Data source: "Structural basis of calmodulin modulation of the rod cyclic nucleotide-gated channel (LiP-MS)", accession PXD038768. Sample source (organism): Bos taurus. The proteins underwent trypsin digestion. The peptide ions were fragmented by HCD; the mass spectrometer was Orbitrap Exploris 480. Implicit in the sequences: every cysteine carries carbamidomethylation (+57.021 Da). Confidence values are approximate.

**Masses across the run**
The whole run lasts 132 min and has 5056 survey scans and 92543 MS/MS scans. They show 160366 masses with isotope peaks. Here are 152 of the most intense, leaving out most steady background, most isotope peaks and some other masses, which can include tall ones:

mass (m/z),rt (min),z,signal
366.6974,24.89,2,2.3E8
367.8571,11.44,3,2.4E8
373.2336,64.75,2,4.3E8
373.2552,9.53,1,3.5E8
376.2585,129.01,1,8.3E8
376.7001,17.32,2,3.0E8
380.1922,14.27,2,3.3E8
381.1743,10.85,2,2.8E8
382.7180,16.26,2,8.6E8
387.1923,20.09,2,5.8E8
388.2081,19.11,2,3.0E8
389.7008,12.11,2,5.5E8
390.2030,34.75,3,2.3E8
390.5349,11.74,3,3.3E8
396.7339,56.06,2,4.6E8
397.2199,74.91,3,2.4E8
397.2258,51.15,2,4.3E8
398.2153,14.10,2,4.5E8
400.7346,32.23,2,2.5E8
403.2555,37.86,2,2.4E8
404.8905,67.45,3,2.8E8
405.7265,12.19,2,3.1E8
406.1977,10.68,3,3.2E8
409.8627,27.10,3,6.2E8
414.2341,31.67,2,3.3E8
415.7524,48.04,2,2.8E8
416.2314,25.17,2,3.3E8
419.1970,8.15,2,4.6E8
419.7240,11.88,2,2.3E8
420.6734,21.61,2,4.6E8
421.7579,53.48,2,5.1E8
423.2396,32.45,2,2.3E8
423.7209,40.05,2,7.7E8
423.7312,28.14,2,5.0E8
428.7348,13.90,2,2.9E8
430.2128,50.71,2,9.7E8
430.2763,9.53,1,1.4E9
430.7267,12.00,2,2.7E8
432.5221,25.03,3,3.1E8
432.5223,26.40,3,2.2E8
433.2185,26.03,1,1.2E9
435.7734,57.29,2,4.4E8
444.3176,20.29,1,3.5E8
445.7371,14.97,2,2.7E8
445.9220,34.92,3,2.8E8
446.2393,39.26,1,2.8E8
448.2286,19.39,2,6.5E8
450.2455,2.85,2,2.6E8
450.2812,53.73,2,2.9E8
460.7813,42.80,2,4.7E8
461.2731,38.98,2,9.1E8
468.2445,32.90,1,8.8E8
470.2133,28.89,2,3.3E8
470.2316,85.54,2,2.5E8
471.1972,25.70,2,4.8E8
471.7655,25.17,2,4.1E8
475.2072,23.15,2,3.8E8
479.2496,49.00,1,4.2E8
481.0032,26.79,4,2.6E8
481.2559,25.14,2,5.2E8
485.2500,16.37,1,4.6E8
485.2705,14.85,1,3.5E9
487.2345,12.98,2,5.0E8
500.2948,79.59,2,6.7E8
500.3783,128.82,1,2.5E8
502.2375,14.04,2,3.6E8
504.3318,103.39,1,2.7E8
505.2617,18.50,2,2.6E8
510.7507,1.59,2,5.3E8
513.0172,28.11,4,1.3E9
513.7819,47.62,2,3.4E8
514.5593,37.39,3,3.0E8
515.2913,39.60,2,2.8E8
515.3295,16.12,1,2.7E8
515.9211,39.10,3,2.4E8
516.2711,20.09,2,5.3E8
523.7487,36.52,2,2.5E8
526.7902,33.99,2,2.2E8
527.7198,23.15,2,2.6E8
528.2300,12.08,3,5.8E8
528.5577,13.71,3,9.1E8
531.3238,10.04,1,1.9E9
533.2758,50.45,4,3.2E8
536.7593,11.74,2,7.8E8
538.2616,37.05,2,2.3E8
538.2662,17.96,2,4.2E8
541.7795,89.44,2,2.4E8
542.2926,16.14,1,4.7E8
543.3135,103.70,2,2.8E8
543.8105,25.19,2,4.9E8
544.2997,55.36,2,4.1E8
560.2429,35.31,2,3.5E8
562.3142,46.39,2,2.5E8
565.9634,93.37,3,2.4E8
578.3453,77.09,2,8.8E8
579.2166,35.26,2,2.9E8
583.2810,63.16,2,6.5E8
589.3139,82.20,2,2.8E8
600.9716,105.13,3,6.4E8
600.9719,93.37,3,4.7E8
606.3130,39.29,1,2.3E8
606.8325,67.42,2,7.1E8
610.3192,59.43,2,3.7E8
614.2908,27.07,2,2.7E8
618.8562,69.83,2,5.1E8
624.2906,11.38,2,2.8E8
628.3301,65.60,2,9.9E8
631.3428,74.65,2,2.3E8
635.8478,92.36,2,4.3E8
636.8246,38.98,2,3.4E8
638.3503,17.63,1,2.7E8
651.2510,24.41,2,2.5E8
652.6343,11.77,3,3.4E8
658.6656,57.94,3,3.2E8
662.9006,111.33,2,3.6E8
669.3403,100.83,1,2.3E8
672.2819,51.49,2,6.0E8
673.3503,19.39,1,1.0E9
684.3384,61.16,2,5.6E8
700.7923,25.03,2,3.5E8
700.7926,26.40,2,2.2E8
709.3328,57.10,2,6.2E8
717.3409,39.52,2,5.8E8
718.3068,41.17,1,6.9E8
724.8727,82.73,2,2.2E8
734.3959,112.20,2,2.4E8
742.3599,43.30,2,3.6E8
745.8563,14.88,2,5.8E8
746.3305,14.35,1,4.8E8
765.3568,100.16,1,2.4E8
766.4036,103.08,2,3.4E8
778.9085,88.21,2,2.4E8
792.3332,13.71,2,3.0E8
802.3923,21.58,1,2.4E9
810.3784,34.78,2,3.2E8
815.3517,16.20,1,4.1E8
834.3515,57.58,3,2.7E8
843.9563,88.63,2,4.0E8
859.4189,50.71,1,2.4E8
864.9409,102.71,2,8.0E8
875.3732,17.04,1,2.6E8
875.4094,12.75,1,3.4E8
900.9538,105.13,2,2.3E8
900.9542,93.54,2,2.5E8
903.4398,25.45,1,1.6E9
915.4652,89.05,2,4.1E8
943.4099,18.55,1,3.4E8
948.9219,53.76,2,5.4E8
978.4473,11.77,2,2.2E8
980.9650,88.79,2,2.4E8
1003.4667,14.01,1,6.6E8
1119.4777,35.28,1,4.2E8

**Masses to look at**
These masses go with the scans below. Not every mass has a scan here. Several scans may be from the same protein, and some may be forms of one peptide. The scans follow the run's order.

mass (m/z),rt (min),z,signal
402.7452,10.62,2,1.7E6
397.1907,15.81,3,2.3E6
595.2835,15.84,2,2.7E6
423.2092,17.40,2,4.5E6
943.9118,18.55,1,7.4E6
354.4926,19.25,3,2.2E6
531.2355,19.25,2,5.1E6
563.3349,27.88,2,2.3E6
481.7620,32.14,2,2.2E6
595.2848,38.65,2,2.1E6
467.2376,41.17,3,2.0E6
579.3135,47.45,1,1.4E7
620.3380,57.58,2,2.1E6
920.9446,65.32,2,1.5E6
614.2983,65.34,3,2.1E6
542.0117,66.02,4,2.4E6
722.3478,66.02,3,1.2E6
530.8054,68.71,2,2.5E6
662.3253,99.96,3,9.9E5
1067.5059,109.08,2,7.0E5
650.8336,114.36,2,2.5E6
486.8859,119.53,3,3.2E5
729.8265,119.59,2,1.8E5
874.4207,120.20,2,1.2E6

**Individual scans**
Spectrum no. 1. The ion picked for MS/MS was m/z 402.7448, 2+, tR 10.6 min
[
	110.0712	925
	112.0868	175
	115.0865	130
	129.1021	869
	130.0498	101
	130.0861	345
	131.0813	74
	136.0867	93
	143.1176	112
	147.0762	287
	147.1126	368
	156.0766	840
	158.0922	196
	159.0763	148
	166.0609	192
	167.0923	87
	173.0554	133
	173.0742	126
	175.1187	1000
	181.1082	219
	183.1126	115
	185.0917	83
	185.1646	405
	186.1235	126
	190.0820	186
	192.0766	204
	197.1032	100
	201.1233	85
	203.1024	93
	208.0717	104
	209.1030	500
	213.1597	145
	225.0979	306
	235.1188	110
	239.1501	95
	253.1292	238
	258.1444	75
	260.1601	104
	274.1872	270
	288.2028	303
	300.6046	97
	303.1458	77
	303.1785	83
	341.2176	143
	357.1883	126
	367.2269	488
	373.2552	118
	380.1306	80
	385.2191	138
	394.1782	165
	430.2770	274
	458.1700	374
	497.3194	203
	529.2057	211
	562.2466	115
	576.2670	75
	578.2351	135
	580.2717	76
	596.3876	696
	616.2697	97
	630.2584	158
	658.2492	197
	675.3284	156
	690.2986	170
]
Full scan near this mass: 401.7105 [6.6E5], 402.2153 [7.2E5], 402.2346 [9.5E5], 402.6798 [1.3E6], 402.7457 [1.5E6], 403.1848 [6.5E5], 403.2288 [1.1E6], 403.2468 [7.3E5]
Peptide call: AHVRPPK (prob. 0.99)
What each peak is:
110.0712 → immonium H
112.0868 → immonium R-NH3
129.1021 → y_1-H2O
130.0861 → y_1-NH3
147.1126 → y_1
181.1082 → a_2
209.1030 → b_2
341.2176 → y_3
367.2269 → y_6^2
497.3194 → y_4
596.3876 → y_5

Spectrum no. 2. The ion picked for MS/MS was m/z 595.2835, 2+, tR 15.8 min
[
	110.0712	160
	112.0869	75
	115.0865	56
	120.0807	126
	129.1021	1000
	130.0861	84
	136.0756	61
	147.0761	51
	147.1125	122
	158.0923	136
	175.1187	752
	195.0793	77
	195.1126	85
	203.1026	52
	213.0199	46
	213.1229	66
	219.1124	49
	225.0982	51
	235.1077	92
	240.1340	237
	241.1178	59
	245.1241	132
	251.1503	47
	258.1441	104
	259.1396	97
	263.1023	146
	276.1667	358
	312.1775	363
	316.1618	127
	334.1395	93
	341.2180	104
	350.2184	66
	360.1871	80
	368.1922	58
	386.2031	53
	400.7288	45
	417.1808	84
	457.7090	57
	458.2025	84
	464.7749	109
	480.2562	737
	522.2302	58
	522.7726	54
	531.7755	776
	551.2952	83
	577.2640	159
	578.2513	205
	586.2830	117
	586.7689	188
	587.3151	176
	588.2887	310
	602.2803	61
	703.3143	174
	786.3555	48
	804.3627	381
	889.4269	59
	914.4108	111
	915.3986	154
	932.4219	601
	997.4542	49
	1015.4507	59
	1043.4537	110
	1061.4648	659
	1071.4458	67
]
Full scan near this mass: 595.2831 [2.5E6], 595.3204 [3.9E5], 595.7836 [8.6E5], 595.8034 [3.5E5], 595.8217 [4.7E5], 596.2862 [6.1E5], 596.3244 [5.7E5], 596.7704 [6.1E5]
Peptide call: KEQTDFEHR (prob. 0.99)
What each peak is:
110.0712 → immonium H
112.0869 → immonium R-NH3
120.0807 → immonium F
158.0923 → y_1-NH3
175.1187 → y_1
235.1077 → internal DF-CO
240.1340 → b_2-H2O
241.1178 → b_2-NH3
258.1441 → b_2
263.1023 → internal DF
312.1775 → y_2
368.1922 → b_3-H2O
386.2031 → b_3
457.7090 → y_7-H2O^2
458.2025 → y_7-NH3^2
522.2302 → y_8-H2O^2
586.2830 → precursor-H2O^2
586.7689 → precursor-NH3^2
588.2887 → y_4
602.2803 → b_5
703.3143 → y_5
786.3555 → y_6-H2O
804.3627 → y_6
914.4108 → y_7-H2O
915.3986 → y_7-NH3
932.4219 → y_7
1015.4507 → b_8
1043.4537 → y_8-H2O
1061.4648 → y_8

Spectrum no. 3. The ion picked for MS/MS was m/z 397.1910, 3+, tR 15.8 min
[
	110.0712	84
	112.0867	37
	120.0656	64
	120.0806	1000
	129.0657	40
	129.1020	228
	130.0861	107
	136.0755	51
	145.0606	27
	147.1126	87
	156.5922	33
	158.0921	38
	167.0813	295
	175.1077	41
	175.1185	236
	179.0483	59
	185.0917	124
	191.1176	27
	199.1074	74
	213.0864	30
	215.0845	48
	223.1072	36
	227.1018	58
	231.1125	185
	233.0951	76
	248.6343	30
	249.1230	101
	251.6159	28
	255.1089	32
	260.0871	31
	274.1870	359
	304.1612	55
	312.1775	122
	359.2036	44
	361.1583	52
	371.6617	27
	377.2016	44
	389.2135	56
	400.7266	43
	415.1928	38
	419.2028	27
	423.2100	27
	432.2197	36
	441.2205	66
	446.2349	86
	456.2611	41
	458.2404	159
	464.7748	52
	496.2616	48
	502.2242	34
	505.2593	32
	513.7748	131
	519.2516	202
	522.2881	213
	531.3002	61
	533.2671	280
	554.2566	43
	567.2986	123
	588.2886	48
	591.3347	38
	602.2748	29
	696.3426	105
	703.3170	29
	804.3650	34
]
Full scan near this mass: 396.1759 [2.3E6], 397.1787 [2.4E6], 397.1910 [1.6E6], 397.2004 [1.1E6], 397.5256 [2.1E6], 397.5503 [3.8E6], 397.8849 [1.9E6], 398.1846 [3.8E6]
The same neutral mass as scan 2, in a different charge state and at about the same time. The peaks in common include scan 2's b_5, y_1, y_2, y_4, y_5 and y_6.
Peptide call: KEQTDFEHR (prob. 0.99)
What each peak is:
110.0712 → immonium H
112.0867 → immonium R-NH3
120.0806 → immonium F
156.5922 → y_2^2
158.0921 → y_1-NH3
175.1185 → y_1
185.0917 → b_3-NH3^2
312.1775 → y_2
423.2100 → y_3-H2O
441.2205 → y_3
588.2886 → y_4
602.2748 → b_5
703.3170 → y_5
804.3650 → y_6

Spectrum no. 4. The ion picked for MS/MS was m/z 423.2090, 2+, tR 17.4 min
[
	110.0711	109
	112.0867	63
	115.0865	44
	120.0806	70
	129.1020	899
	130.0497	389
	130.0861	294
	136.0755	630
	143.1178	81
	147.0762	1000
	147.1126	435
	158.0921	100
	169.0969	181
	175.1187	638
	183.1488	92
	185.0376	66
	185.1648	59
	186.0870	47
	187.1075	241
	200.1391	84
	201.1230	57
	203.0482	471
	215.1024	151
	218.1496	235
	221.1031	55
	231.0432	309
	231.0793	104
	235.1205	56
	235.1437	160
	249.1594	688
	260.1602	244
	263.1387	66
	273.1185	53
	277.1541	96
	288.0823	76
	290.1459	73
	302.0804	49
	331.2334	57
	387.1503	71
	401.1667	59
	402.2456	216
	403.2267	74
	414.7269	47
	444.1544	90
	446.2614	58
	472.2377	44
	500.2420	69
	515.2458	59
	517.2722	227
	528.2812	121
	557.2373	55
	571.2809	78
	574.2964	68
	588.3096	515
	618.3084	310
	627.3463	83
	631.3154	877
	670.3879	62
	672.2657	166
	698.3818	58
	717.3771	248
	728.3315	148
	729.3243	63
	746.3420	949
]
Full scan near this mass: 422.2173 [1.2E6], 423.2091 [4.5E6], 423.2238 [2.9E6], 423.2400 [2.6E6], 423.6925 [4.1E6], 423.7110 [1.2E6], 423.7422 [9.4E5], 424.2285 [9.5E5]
Peptide call: VDGGDNIR (prob. 0.99)
What each peak is:
112.0867 → immonium R-NH3
158.0921 → y_1-NH3
175.1187 → y_1
187.1075 → a_2
215.1024 → b_2
402.2456 → y_3
500.2420 → y_4-NH3
517.2722 → y_4
574.2964 → y_5
631.3154 → y_6
728.3315 → y_7-H2O
746.3420 → y_7

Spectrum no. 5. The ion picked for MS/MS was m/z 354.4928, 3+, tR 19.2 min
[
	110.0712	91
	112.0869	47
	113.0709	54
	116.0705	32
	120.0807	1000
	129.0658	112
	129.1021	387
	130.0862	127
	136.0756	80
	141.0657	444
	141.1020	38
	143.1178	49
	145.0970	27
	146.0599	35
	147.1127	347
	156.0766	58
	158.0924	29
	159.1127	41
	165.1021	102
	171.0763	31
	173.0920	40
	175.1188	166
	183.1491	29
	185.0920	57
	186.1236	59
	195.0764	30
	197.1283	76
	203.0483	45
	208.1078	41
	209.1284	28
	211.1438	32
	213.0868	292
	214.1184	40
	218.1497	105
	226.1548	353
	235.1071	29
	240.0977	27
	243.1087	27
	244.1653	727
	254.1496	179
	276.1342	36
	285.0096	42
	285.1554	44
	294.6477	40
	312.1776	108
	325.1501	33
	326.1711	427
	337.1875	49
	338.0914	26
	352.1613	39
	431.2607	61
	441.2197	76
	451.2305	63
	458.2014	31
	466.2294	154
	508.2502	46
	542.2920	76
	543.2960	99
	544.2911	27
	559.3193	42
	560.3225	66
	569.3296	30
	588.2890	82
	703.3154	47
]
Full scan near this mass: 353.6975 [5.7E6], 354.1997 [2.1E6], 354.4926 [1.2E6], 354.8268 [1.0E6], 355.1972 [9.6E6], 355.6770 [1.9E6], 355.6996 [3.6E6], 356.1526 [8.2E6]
Compared with scan 3, the neutral mass is about 128.09 Da lighter. Shared peaks include scan 3's y_1, y_2, y_3, y_4 and y_5.
Peptide call: EQTDFEHR (prob. 0.98)
What each peak is:
110.0712 → immonium H
112.0869 → immonium R-NH3
120.0807 → immonium F
158.0924 → y_1-NH3
175.1188 → y_1
240.0977 → b_2-H2O
294.6477 → y_4^2
312.1776 → y_2
352.1613 → y_5^2
441.2197 → y_3
458.2014 → y_7-NH3^2
588.2890 → y_4
703.3154 → y_5

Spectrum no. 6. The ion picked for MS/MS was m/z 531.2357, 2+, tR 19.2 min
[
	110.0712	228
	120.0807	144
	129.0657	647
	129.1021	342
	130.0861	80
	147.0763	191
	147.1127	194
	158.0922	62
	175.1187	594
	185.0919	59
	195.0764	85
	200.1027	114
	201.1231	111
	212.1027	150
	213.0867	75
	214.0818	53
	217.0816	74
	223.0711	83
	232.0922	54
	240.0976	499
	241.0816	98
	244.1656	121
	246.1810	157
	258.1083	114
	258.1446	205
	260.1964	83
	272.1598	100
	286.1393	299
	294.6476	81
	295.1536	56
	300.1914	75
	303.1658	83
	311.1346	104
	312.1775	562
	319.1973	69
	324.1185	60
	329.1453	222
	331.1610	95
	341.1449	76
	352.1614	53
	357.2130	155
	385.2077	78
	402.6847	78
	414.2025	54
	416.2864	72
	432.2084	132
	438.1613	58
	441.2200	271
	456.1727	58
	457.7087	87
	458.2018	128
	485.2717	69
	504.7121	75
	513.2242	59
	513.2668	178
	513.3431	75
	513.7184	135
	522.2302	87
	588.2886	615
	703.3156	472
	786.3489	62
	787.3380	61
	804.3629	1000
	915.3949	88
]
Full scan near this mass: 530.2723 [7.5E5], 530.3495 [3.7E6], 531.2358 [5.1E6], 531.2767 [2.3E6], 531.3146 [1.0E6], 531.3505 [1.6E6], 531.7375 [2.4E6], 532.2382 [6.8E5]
The same neutral mass as scan 5, in a different charge state and at about the same time. The peaks in common include scan 5's y_1, y_2, y_3, y_4, y_4^2, y_5 and y_5^2.
Peptide call: EQTDFEHR (prob. 0.99)
What each peak is:
110.0712 → immonium H
120.0807 → immonium F
158.0922 → y_1-NH3
175.1187 → y_1
217.0816 → internal TD
240.0976 → b_2-H2O
241.0816 → b_2-NH3
258.1083 → b_2
294.6476 → y_4^2
295.1536 → y_2-NH3
312.1775 → y_2
331.1610 → a_3
341.1449 → b_3-H2O
352.1614 → y_5^2
402.6847 → y_6^2
441.2200 → y_3
456.1727 → b_4-H2O
457.7087 → y_7-H2O^2
458.2018 → y_7-NH3^2
522.2302 → precursor-H2O^2
588.2886 → y_4
703.3156 → y_5
786.3489 → y_6-H2O
787.3380 → y_6-NH3
804.3629 → y_6
915.3949 → y_7-NH3

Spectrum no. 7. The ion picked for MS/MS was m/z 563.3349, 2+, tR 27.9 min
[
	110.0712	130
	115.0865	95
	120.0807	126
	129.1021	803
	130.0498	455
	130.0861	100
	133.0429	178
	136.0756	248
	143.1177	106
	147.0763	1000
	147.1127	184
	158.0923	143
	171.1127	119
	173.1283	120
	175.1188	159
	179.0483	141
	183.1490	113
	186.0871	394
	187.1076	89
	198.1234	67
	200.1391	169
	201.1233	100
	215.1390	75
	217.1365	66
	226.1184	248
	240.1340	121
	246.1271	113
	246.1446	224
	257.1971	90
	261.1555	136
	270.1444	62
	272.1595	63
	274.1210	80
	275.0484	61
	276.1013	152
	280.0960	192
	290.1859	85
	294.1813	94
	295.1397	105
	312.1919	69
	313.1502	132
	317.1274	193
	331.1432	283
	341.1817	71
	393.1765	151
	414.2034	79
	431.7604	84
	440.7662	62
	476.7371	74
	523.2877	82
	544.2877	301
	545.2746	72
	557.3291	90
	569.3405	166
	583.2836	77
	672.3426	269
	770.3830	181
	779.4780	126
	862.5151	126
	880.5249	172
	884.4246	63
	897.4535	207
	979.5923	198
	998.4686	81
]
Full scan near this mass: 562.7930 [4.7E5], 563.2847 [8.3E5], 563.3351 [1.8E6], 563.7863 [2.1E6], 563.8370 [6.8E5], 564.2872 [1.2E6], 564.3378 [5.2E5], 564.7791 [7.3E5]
Peptide call: KKPSQPITVQ (prob. 0.99)
What each peak is:
130.0498 → y_1-NH3
147.0763 → y_1
246.1446 → y_2
257.1971 → b_2
294.1813 → internal PIT-H2O
295.1397 → internal PSQ-H2O
312.1919 → internal PIT
313.1502 → internal PSQ
431.7604 → b_8-H2O^2
440.7662 → b_8^2
523.2877 → internal PSQPI
557.3291 → y_5
569.3405 → b_5
779.4780 → b_7
862.5151 → b_8-H2O
880.5249 → b_8
979.5923 → b_9

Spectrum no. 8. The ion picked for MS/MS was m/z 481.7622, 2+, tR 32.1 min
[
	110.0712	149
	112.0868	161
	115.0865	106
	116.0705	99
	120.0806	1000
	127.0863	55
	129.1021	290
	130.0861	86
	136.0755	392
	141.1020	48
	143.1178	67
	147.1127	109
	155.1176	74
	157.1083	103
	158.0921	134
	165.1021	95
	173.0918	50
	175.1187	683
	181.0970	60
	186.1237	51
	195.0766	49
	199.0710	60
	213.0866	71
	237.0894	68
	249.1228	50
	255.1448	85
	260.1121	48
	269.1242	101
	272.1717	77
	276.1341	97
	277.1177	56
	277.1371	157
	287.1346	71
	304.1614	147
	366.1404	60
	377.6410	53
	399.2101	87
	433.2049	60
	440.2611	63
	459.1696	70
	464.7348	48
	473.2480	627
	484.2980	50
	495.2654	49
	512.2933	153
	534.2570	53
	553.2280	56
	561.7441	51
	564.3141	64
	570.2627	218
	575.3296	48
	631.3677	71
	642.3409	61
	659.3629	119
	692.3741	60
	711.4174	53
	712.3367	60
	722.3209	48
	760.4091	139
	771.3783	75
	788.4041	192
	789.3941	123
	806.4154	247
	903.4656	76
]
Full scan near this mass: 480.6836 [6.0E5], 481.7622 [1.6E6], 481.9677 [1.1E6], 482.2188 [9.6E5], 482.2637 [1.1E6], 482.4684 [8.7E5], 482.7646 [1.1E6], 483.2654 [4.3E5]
Peptide call: RNQLFER (prob. 0.99)
What each peak is:
112.0868 → immonium R-NH3
120.0806 → immonium F
157.1083 → y_1-H2O
158.0921 → y_1-NH3
175.1187 → y_1
249.1228 → internal FE-CO
277.1177 → internal FE
287.1346 → y_2-NH3
304.1614 → y_2
399.2101 → b_3
473.2480 → precursor-NH3^2
484.2980 → a_4
495.2654 → b_4-NH3
512.2933 → b_4
564.3141 → y_4
631.3677 → a_5
642.3409 → b_5-NH3
659.3629 → b_5
692.3741 → y_5
760.4091 → a_6
771.3783 → b_6-NH3
788.4041 → b_6
789.3941 → y_6-NH3
806.4154 → y_6

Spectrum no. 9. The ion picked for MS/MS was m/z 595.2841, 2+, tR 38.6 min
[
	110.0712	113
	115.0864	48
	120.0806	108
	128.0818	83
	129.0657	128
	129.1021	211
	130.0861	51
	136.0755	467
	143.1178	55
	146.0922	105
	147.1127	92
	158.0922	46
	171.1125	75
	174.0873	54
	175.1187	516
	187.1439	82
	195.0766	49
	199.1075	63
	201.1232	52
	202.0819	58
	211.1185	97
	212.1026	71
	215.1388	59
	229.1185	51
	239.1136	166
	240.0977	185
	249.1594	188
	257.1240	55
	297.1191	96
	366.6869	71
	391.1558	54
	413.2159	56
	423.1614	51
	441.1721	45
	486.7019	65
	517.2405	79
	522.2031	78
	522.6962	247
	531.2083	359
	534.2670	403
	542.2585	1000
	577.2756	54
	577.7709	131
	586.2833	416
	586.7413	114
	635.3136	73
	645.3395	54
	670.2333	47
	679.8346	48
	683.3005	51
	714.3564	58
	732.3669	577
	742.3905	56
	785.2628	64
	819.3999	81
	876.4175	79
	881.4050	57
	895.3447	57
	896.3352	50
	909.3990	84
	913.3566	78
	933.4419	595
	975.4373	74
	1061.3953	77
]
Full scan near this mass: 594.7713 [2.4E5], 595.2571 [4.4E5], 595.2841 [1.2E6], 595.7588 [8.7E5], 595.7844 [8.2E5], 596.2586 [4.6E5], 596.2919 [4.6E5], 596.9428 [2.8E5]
Peptide call: QQGGSPTPFDR (prob. 0.99)
What each peak is:
120.0806 → immonium F
158.0922 → y_1-NH3
171.1125 → internal PT-CO
175.1187 → y_1
199.1075 → internal PT
202.0819 → internal GGS
239.1136 → b_2-H2O
240.0977 → b_2-NH3
257.1240 → b_2
297.1191 → b_3-NH3
366.6869 → y_6^2
441.1721 → b_5-NH3
517.2405 → y_4-NH3
534.2670 → y_4
586.2833 → precursor-H2O^2
635.3136 → y_5
714.3564 → y_6-H2O
732.3669 → y_6
819.3999 → y_7
876.4175 → y_8
933.4419 → y_9

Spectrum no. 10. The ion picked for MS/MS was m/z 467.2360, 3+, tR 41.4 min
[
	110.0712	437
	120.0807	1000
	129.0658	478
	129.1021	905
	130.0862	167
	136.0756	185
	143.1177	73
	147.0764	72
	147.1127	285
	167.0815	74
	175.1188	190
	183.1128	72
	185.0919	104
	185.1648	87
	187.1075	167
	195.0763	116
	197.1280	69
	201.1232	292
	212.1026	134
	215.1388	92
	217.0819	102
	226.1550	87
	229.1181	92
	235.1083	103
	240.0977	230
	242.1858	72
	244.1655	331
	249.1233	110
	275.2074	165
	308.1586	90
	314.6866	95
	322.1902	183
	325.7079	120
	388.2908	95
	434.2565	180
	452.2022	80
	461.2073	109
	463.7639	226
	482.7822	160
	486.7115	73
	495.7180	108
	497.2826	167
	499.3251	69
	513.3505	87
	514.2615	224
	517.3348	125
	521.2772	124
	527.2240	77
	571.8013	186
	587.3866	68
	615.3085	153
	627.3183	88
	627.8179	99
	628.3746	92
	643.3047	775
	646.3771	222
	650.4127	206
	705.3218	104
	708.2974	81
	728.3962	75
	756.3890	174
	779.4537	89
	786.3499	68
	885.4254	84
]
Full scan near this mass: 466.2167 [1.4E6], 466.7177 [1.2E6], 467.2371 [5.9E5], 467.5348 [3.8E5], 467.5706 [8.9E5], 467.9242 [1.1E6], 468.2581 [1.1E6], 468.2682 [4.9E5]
Against scan 6, this peptide measures about 338.23 Da heavier. Shifted by that mass, divided by the ion's charge: scan 6's y_1 to 513.3505 (y_4 here), y_2 to 650.4127 (y_5 here), y_3 to 779.4537 (y_6 here), y_4^2 to 463.7639 (y_7^2 here), y_5^2 to 521.2772 (y_8^2 here).
Peptide call: EQTDFEHRIPK (prob. 0.99)
What each peak is:
110.0712 → immonium H
120.0807 → immonium F
129.1021 → y_1-H2O
130.0862 → y_1-NH3
147.1127 → y_1
226.1550 → y_2-H2O
240.0977 → b_2-H2O
244.1655 → y_2
325.7079 → y_5^2
463.7639 → y_7^2
513.3505 → y_4
521.2772 → y_8^2
571.8013 → y_9^2
627.3183 → y_10-NH3^2
627.8179 → y_10-NH3^2+i
650.4127 → y_5
779.4537 → y_6

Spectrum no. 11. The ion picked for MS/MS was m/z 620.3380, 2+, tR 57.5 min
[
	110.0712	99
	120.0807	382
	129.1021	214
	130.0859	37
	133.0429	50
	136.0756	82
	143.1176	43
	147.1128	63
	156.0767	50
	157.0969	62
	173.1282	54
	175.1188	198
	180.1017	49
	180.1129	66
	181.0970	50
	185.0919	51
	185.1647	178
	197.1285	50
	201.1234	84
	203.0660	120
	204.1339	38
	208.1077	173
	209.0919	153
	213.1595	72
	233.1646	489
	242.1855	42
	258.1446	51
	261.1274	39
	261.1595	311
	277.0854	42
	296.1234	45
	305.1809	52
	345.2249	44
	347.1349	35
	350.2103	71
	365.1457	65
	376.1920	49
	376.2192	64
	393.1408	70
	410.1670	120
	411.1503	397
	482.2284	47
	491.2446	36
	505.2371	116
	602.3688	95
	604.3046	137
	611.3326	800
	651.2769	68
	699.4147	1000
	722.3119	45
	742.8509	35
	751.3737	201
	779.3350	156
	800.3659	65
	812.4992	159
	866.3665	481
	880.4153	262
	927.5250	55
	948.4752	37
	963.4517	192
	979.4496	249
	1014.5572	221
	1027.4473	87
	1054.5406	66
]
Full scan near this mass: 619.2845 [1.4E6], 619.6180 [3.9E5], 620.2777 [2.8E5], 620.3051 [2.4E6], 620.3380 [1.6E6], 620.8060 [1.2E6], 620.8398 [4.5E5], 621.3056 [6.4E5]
Peptide call: QPSDLPGTVAVR (prob. 0.99)
What each peak is:
175.1188 → y_1
208.1077 → b_2-H2O
209.0919 → b_2-NH3
258.1446 → internal GTV
296.1234 → b_3-NH3
345.2249 → y_3
350.2103 → y_7^2
410.1670 → b_4-H2O
411.1503 → b_4-NH3
611.3326 → precursor-H2O^2
699.4147 → y_7
812.4992 → y_8
927.5250 → y_9
948.4752 → b_10-H2O
1014.5572 → y_10
Likely also present: LFISGACDASAK, charge 2, m/z 620.31; its peaks: y_1 147.1128, b_2 261.1595, y_3 305.1809, y_4 376.2192, y_5 491.2446, y_6 651.2769, y_7 722.3119, y_8 779.3350, y_9 866.3665, y_10 979.4496

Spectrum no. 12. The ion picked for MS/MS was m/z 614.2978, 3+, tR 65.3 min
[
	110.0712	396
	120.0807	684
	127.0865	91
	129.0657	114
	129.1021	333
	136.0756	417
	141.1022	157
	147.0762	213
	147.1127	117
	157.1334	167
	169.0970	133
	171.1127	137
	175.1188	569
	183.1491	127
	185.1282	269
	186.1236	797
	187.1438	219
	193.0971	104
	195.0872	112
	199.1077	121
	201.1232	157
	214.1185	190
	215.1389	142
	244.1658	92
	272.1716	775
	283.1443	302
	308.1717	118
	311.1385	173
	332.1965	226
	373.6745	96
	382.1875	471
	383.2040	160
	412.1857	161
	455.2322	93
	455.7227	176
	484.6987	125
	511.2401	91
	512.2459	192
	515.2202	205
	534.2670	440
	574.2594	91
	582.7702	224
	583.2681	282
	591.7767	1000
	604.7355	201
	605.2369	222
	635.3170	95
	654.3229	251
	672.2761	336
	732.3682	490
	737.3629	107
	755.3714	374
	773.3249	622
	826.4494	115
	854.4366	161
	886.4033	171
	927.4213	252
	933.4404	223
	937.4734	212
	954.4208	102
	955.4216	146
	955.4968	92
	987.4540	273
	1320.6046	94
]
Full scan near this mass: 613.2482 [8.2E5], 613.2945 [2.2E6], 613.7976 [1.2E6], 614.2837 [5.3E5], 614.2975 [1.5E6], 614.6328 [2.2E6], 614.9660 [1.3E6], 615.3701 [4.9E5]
Relative to scan 9, this peptide measures about 651.32 Da heavier. Recurring here: scan 9's y_1, y_4, y_5, y_6 and y_9.
Peptide call: NVLGHMQQGGSPTPFDR (prob. 0.90)
What each peak is:
110.0712 → immonium H
120.0807 → immonium F
175.1188 → y_1
186.1236 → a_2
214.1185 → b_2
308.1717 → internal LGH
534.2670 → y_4
635.3170 → y_5
732.3682 → y_6
933.4404 → y_9
1320.6046 → y_12
Likely also present: DLRPGDTVTITCSSYR, charge 3, m/z 614.30; its peaks: y_4 512.2459, b_6 654.3229, y_5 672.2761, b_7 755.3714, y_6 773.3249, b_8 854.4366, y_7 886.4033, y_8 987.4540

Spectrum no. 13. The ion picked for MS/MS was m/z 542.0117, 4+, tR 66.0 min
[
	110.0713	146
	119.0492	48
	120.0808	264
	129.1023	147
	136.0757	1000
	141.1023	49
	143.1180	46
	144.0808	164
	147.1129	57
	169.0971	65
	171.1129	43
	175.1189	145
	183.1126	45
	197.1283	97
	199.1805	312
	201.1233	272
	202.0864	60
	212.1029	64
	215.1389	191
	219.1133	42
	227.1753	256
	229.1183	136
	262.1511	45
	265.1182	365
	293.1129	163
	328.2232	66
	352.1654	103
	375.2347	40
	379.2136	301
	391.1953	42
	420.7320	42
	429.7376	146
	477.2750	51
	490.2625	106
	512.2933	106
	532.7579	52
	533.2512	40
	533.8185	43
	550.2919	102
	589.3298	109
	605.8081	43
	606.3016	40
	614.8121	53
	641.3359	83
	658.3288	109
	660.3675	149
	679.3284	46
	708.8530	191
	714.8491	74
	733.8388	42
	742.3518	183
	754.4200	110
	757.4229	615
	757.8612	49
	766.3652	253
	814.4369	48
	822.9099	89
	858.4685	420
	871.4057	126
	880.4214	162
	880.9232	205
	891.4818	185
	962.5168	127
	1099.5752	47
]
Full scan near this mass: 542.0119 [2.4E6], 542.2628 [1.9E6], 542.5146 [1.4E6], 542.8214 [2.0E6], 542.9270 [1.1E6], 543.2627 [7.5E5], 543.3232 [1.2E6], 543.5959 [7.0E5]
Peptide call: YEIDLDTSEHAHLEHISR (prob. 0.99)
What each peak is:
110.0713 → immonium H
136.0757 → immonium Y
175.1189 → y_1
183.1126 → internal IS-H2O
201.1233 → internal IS
229.1183 → internal ID
262.1511 → y_2
265.1182 → a_2
293.1129 → b_2
375.2347 → y_3
512.2933 → y_4
550.2919 → y_9^2
605.8081 → y_10-H2O^2
606.3016 → y_10-NH3^2
614.8121 → y_10^2
641.3359 → y_5
658.3288 → y_11^2
708.8530 → y_12^2
754.4200 → y_6
766.3652 → y_13^2
822.9099 → y_14^2
880.4214 → y_15^2
880.9232 → y_15^2+i
891.4818 → y_7
962.5168 → y_8
1099.5752 → y_9

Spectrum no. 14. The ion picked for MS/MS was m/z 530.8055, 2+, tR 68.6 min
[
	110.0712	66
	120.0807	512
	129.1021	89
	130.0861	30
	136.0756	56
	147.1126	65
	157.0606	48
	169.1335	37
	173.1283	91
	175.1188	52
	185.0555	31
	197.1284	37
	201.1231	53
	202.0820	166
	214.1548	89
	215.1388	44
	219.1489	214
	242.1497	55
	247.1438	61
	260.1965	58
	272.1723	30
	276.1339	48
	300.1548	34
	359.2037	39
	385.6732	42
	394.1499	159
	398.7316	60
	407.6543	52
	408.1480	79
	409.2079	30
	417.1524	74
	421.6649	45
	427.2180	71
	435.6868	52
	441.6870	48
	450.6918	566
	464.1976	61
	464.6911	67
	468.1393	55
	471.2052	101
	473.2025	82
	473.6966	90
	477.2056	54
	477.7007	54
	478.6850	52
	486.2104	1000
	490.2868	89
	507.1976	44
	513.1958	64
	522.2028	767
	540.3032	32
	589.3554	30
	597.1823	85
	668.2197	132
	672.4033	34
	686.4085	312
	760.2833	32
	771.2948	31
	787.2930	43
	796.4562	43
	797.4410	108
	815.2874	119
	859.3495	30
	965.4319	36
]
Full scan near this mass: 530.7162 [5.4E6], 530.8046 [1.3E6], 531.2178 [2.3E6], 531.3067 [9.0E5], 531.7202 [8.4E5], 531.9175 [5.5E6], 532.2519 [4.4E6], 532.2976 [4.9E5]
Peptide call: VFQPVTELK (prob. 0.99)
What each peak is:
120.0807 → immonium F
129.1021 → y_1-H2O
130.0861 → y_1-NH3
147.1126 → y_1
219.1489 → a_2
247.1438 → b_2
260.1965 → y_2
398.7316 → y_7-H2O^2
427.2180 → internal PVTE
490.2868 → y_4
540.3032 → internal PVTEL
589.3554 → y_5
686.4085 → y_6
796.4562 → y_7-H2O
797.4410 → y_7-NH3

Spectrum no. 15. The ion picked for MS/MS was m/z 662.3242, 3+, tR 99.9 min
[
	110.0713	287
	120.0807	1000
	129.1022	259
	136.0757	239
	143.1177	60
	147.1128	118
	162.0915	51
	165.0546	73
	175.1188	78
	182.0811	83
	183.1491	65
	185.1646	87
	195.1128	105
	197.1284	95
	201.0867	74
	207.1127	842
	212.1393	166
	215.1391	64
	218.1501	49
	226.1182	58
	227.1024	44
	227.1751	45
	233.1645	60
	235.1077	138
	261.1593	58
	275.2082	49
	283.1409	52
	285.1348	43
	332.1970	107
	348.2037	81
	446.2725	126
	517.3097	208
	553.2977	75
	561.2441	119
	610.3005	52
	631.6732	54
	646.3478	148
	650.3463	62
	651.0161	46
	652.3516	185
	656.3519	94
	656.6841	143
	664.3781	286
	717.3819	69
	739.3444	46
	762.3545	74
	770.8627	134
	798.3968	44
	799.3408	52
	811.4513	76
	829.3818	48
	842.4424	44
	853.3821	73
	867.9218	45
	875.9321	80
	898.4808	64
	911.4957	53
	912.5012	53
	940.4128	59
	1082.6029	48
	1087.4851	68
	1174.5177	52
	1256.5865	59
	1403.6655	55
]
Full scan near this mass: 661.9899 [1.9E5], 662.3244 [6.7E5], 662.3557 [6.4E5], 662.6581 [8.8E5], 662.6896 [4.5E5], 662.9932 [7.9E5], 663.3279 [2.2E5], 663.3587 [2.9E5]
Peptide call: SFPLHFDENSFFAGNKK (prob. 0.99)
What each peak is:
110.0713 → immonium H
120.0807 → immonium F
129.1022 → y_1-H2O
147.1128 → y_1
207.1127 → a_2
235.1077 → b_2
275.2082 → y_2
285.1348 → internal HF
348.2037 → internal PLH
446.2725 → y_4
517.3097 → y_5
610.3005 → internal PLHFD
664.3781 → y_6
739.3444 → internal PLHFDE
762.3545 → y_13-NH3^2
770.8627 → y_13^2
811.4513 → y_7
875.9321 → y_15^2
898.4808 → y_8
1087.4851 → b_9
1174.5177 → b_10
1256.5865 → y_11
1403.6655 → y_12

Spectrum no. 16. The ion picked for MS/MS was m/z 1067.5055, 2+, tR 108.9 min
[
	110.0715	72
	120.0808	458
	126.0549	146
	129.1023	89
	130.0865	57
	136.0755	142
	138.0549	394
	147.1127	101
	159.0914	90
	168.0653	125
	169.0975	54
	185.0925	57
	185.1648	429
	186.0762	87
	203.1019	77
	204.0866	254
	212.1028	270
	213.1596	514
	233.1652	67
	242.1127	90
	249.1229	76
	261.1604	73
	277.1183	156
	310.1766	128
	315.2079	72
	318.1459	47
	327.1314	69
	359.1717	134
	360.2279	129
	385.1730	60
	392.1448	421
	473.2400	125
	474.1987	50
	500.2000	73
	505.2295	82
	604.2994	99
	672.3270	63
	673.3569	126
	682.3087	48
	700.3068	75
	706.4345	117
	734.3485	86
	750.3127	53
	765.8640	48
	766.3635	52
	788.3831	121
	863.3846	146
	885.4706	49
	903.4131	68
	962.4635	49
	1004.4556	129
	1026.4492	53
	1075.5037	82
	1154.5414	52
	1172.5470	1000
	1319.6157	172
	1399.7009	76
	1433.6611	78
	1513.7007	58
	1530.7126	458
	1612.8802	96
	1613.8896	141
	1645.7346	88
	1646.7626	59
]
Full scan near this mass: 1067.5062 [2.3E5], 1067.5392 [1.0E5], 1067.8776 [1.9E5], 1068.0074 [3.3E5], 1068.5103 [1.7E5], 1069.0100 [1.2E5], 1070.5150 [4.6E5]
Peptide call: VLFEDPNFPATDDSLYYK (prob. 0.99)
What each peak is:
120.0808 → immonium F
129.1023 → y_1-H2O
130.0865 → y_1-NH3
136.0755 → immonium Y
147.1127 → y_1
169.0975 → internal PA
185.1648 → a_2
212.1028 → internal PN
213.1596 → b_2
233.1652 → internal LF-CO
249.1229 → internal FE-CO
261.1604 → internal LF
277.1183 → internal FE
310.1766 → y_2
327.1314 → internal YY
359.1717 → internal PNF
360.2279 → b_3
385.1730 → internal PATD
392.1448 → internal FED
473.2400 → y_3
474.1987 → internal DPNF
500.2000 → internal PATDD
505.2295 → internal LFED
604.2994 → b_5
673.3569 → y_5
765.8640 → y_13^2
766.3635 → y_13^2+i
788.3831 → y_6
903.4131 → y_7
962.4635 → b_8
1004.4556 → y_8
1075.5037 → y_9
1154.5414 → y_10-H2O
1172.5470 → y_10
1319.6157 → y_11
1433.6611 → y_12
1530.7126 → y_13
1645.7346 → y_14

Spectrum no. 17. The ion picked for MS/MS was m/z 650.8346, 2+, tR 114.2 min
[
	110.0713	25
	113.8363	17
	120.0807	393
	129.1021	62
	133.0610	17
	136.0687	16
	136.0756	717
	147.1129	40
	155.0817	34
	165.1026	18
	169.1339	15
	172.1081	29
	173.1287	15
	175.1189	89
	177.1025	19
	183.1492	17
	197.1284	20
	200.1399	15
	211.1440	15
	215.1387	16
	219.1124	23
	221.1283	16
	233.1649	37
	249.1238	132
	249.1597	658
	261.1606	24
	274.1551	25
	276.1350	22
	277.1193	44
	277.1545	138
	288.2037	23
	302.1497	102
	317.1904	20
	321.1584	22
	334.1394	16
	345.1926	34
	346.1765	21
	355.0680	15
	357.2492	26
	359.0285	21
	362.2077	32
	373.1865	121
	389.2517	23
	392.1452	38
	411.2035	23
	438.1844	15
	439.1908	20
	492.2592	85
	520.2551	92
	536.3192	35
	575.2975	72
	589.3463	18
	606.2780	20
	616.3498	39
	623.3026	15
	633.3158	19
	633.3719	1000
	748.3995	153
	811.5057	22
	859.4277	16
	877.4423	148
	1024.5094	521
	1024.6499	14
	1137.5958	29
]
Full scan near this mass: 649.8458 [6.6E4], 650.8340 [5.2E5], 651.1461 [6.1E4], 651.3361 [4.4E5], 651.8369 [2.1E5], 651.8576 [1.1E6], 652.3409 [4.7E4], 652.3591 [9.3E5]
Peptide call: YIFEDPFTIR (prob. 0.99)
What each peak is:
120.0807 → immonium F
136.0756 → immonium Y
175.1189 → y_1
197.1284 → internal TI-H2O
215.1387 → internal TI
221.1283 → internal FT-CO
233.1649 → internal IF-CO
249.1238 → internal FT
249.1597 → a_2
261.1606 → internal IF
277.1193 → internal FE
277.1545 → b_2
288.2037 → y_2
317.1904 → y_5^2
346.1765 → internal PFT
362.2077 → internal FTI
389.2517 → y_3
392.1452 → internal FED
536.3192 → y_4
616.3498 → y_5-NH3
633.3719 → y_5
748.3995 → y_6
859.4277 → y_7-H2O
877.4423 → y_7
1024.5094 → y_8
1137.5958 → y_9

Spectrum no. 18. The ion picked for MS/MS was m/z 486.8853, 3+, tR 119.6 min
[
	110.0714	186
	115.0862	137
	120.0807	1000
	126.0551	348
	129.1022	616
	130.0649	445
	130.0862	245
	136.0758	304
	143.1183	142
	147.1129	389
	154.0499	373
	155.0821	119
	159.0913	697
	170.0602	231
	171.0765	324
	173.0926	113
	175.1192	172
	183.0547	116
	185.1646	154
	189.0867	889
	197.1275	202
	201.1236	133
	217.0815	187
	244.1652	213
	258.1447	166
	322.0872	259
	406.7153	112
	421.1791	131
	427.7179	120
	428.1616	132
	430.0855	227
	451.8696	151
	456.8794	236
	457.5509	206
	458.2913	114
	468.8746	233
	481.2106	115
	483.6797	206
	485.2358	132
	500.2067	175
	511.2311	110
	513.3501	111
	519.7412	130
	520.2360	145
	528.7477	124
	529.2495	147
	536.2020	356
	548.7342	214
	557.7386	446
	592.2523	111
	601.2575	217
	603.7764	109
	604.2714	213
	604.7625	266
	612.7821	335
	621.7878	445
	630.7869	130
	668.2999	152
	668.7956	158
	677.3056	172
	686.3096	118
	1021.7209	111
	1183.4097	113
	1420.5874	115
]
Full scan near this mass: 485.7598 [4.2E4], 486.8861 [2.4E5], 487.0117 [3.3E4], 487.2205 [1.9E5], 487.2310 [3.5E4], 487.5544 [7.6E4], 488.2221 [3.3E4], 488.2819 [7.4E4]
Peptide call: SEWSDLLSDLQK with a calcium ion in place of two protons (+37.947 Da) (unlocalised) (prob. 0.90)
What each peak is:
129.1022 → y_1-H2O
130.0862 → y_1-NH3
147.1129 → y_1
159.0913 → immonium W
189.0867 → a_2
217.0815 → b_2
258.1447 → y_2-NH3
427.7179 → y_7^2
481.2106 → precursor-NH3^3
485.2358 → y_8^2
519.7412 → y_9-H2O^2
520.2360 → y_9-NH3^2
528.7477 → y_9^2
529.2495 → y_9^2+i
612.7821 → y_10-H2O^2
621.7878 → y_10^2
677.3056 → y_11-H2O^2
686.3096 → y_11^2

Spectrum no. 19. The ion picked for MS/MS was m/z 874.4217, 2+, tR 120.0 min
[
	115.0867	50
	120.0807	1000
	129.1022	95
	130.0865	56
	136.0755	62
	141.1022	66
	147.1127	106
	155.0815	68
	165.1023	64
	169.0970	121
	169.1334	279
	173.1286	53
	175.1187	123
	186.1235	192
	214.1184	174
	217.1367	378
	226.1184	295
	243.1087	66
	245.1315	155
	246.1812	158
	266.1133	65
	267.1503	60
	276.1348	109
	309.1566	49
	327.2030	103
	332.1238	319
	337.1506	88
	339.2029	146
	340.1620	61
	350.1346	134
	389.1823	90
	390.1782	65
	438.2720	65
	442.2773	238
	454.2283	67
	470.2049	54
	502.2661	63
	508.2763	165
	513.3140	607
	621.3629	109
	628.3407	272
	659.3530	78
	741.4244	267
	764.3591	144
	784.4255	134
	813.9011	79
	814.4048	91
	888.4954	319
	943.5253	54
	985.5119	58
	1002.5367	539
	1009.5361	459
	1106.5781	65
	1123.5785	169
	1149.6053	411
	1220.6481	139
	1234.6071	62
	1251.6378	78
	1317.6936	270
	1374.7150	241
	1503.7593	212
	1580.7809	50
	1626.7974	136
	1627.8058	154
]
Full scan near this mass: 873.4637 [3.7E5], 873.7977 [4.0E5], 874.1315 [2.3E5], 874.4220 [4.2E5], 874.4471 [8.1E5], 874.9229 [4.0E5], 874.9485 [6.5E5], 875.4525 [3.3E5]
Peptide call: DSFFQNPQYIFDVK (prob. 0.99)
What each peak is:
120.0807 → immonium F
129.1022 → y_1-H2O
130.0865 → y_1-NH3
136.0755 → immonium Y
147.1127 → y_1
246.1812 → y_2
332.1238 → b_3-H2O
340.1620 → internal QNP
350.1346 → b_3
389.1823 → internal PQY
390.1782 → internal FQN
502.2661 → internal PQYI
508.2763 → y_4
621.3629 → y_5
764.3591 → internal PQYIFD
784.4255 → y_6
1009.5361 → y_8
1123.5785 → y_9
1234.6071 → y_10-NH3
1251.6378 → y_10

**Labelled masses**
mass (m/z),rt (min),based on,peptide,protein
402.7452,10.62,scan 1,AHVRPPK,PFKM
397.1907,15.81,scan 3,KEQTDFEHR,PFKM
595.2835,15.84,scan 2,KEQTDFEHR,PFKM
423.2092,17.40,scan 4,VDGGDNIR,PFKM
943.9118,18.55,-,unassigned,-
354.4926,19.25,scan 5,EQTDFEHR,PFKM
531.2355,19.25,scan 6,EQTDFEHR,PFKM
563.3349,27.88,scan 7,KKPSQPITVQ,CAPN5
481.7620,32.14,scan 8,RNQLFER,CAPN5
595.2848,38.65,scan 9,QQGGSPTPFDR,PFKM
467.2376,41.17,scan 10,EQTDFEHRIPK,PFKM
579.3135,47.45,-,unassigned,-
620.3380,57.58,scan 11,QPSDLPGTVAVR,CAPN5
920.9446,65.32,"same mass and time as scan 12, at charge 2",NVLGHMQQGGSPTPFDR,PFKM
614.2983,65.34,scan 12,NVLGHMQQGGSPTPFDR,PFKM
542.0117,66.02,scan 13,YEIDLDTSEHAHLEHISR,PFKM
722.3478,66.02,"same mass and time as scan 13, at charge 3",YEIDLDTSEHAHLEHISR,PFKM
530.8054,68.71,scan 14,VFQPVTELK,PFKM
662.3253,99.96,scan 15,SFPLHFDENSFFAGNKK,ERO1A
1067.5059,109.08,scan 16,VLFEDPNFPATDDSLYYK,CAPN5
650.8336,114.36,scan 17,YIFEDPFTIR,PFKM
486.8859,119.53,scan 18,SEWSDLLSDLQK + a calcium ion in place of two protons (+37.947 Da) (site open),PFKM
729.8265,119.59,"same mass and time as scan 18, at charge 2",SEWSDLLSDLQK with a calcium ion in place of two protons (+37.947 Da); the site is not settled,PFKM
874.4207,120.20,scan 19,DSFFQNPQYIFDVK,CAPN5

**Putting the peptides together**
- Scans 1, 2, 3, 4, 5, 6, 9, 10, 12, 13, 14, 17 and 18: 11 peptides of ATP-dependent 6-phosphofructokinase, muscle type (PFKM, Q0IIG5). These scans cover residues 58-65, 129-140, 388-394, 593-602, 656-672, 718-737 and 754-771 of its 779 residues.
- Scans 7, 8, 11, 16 and 19: 5 peptides of Calpain-5 (CAPN5, F1MQD1). These scans cover residues 25-42, 211-217, 382-395, 571-580 and 619-630 of its 640 residues.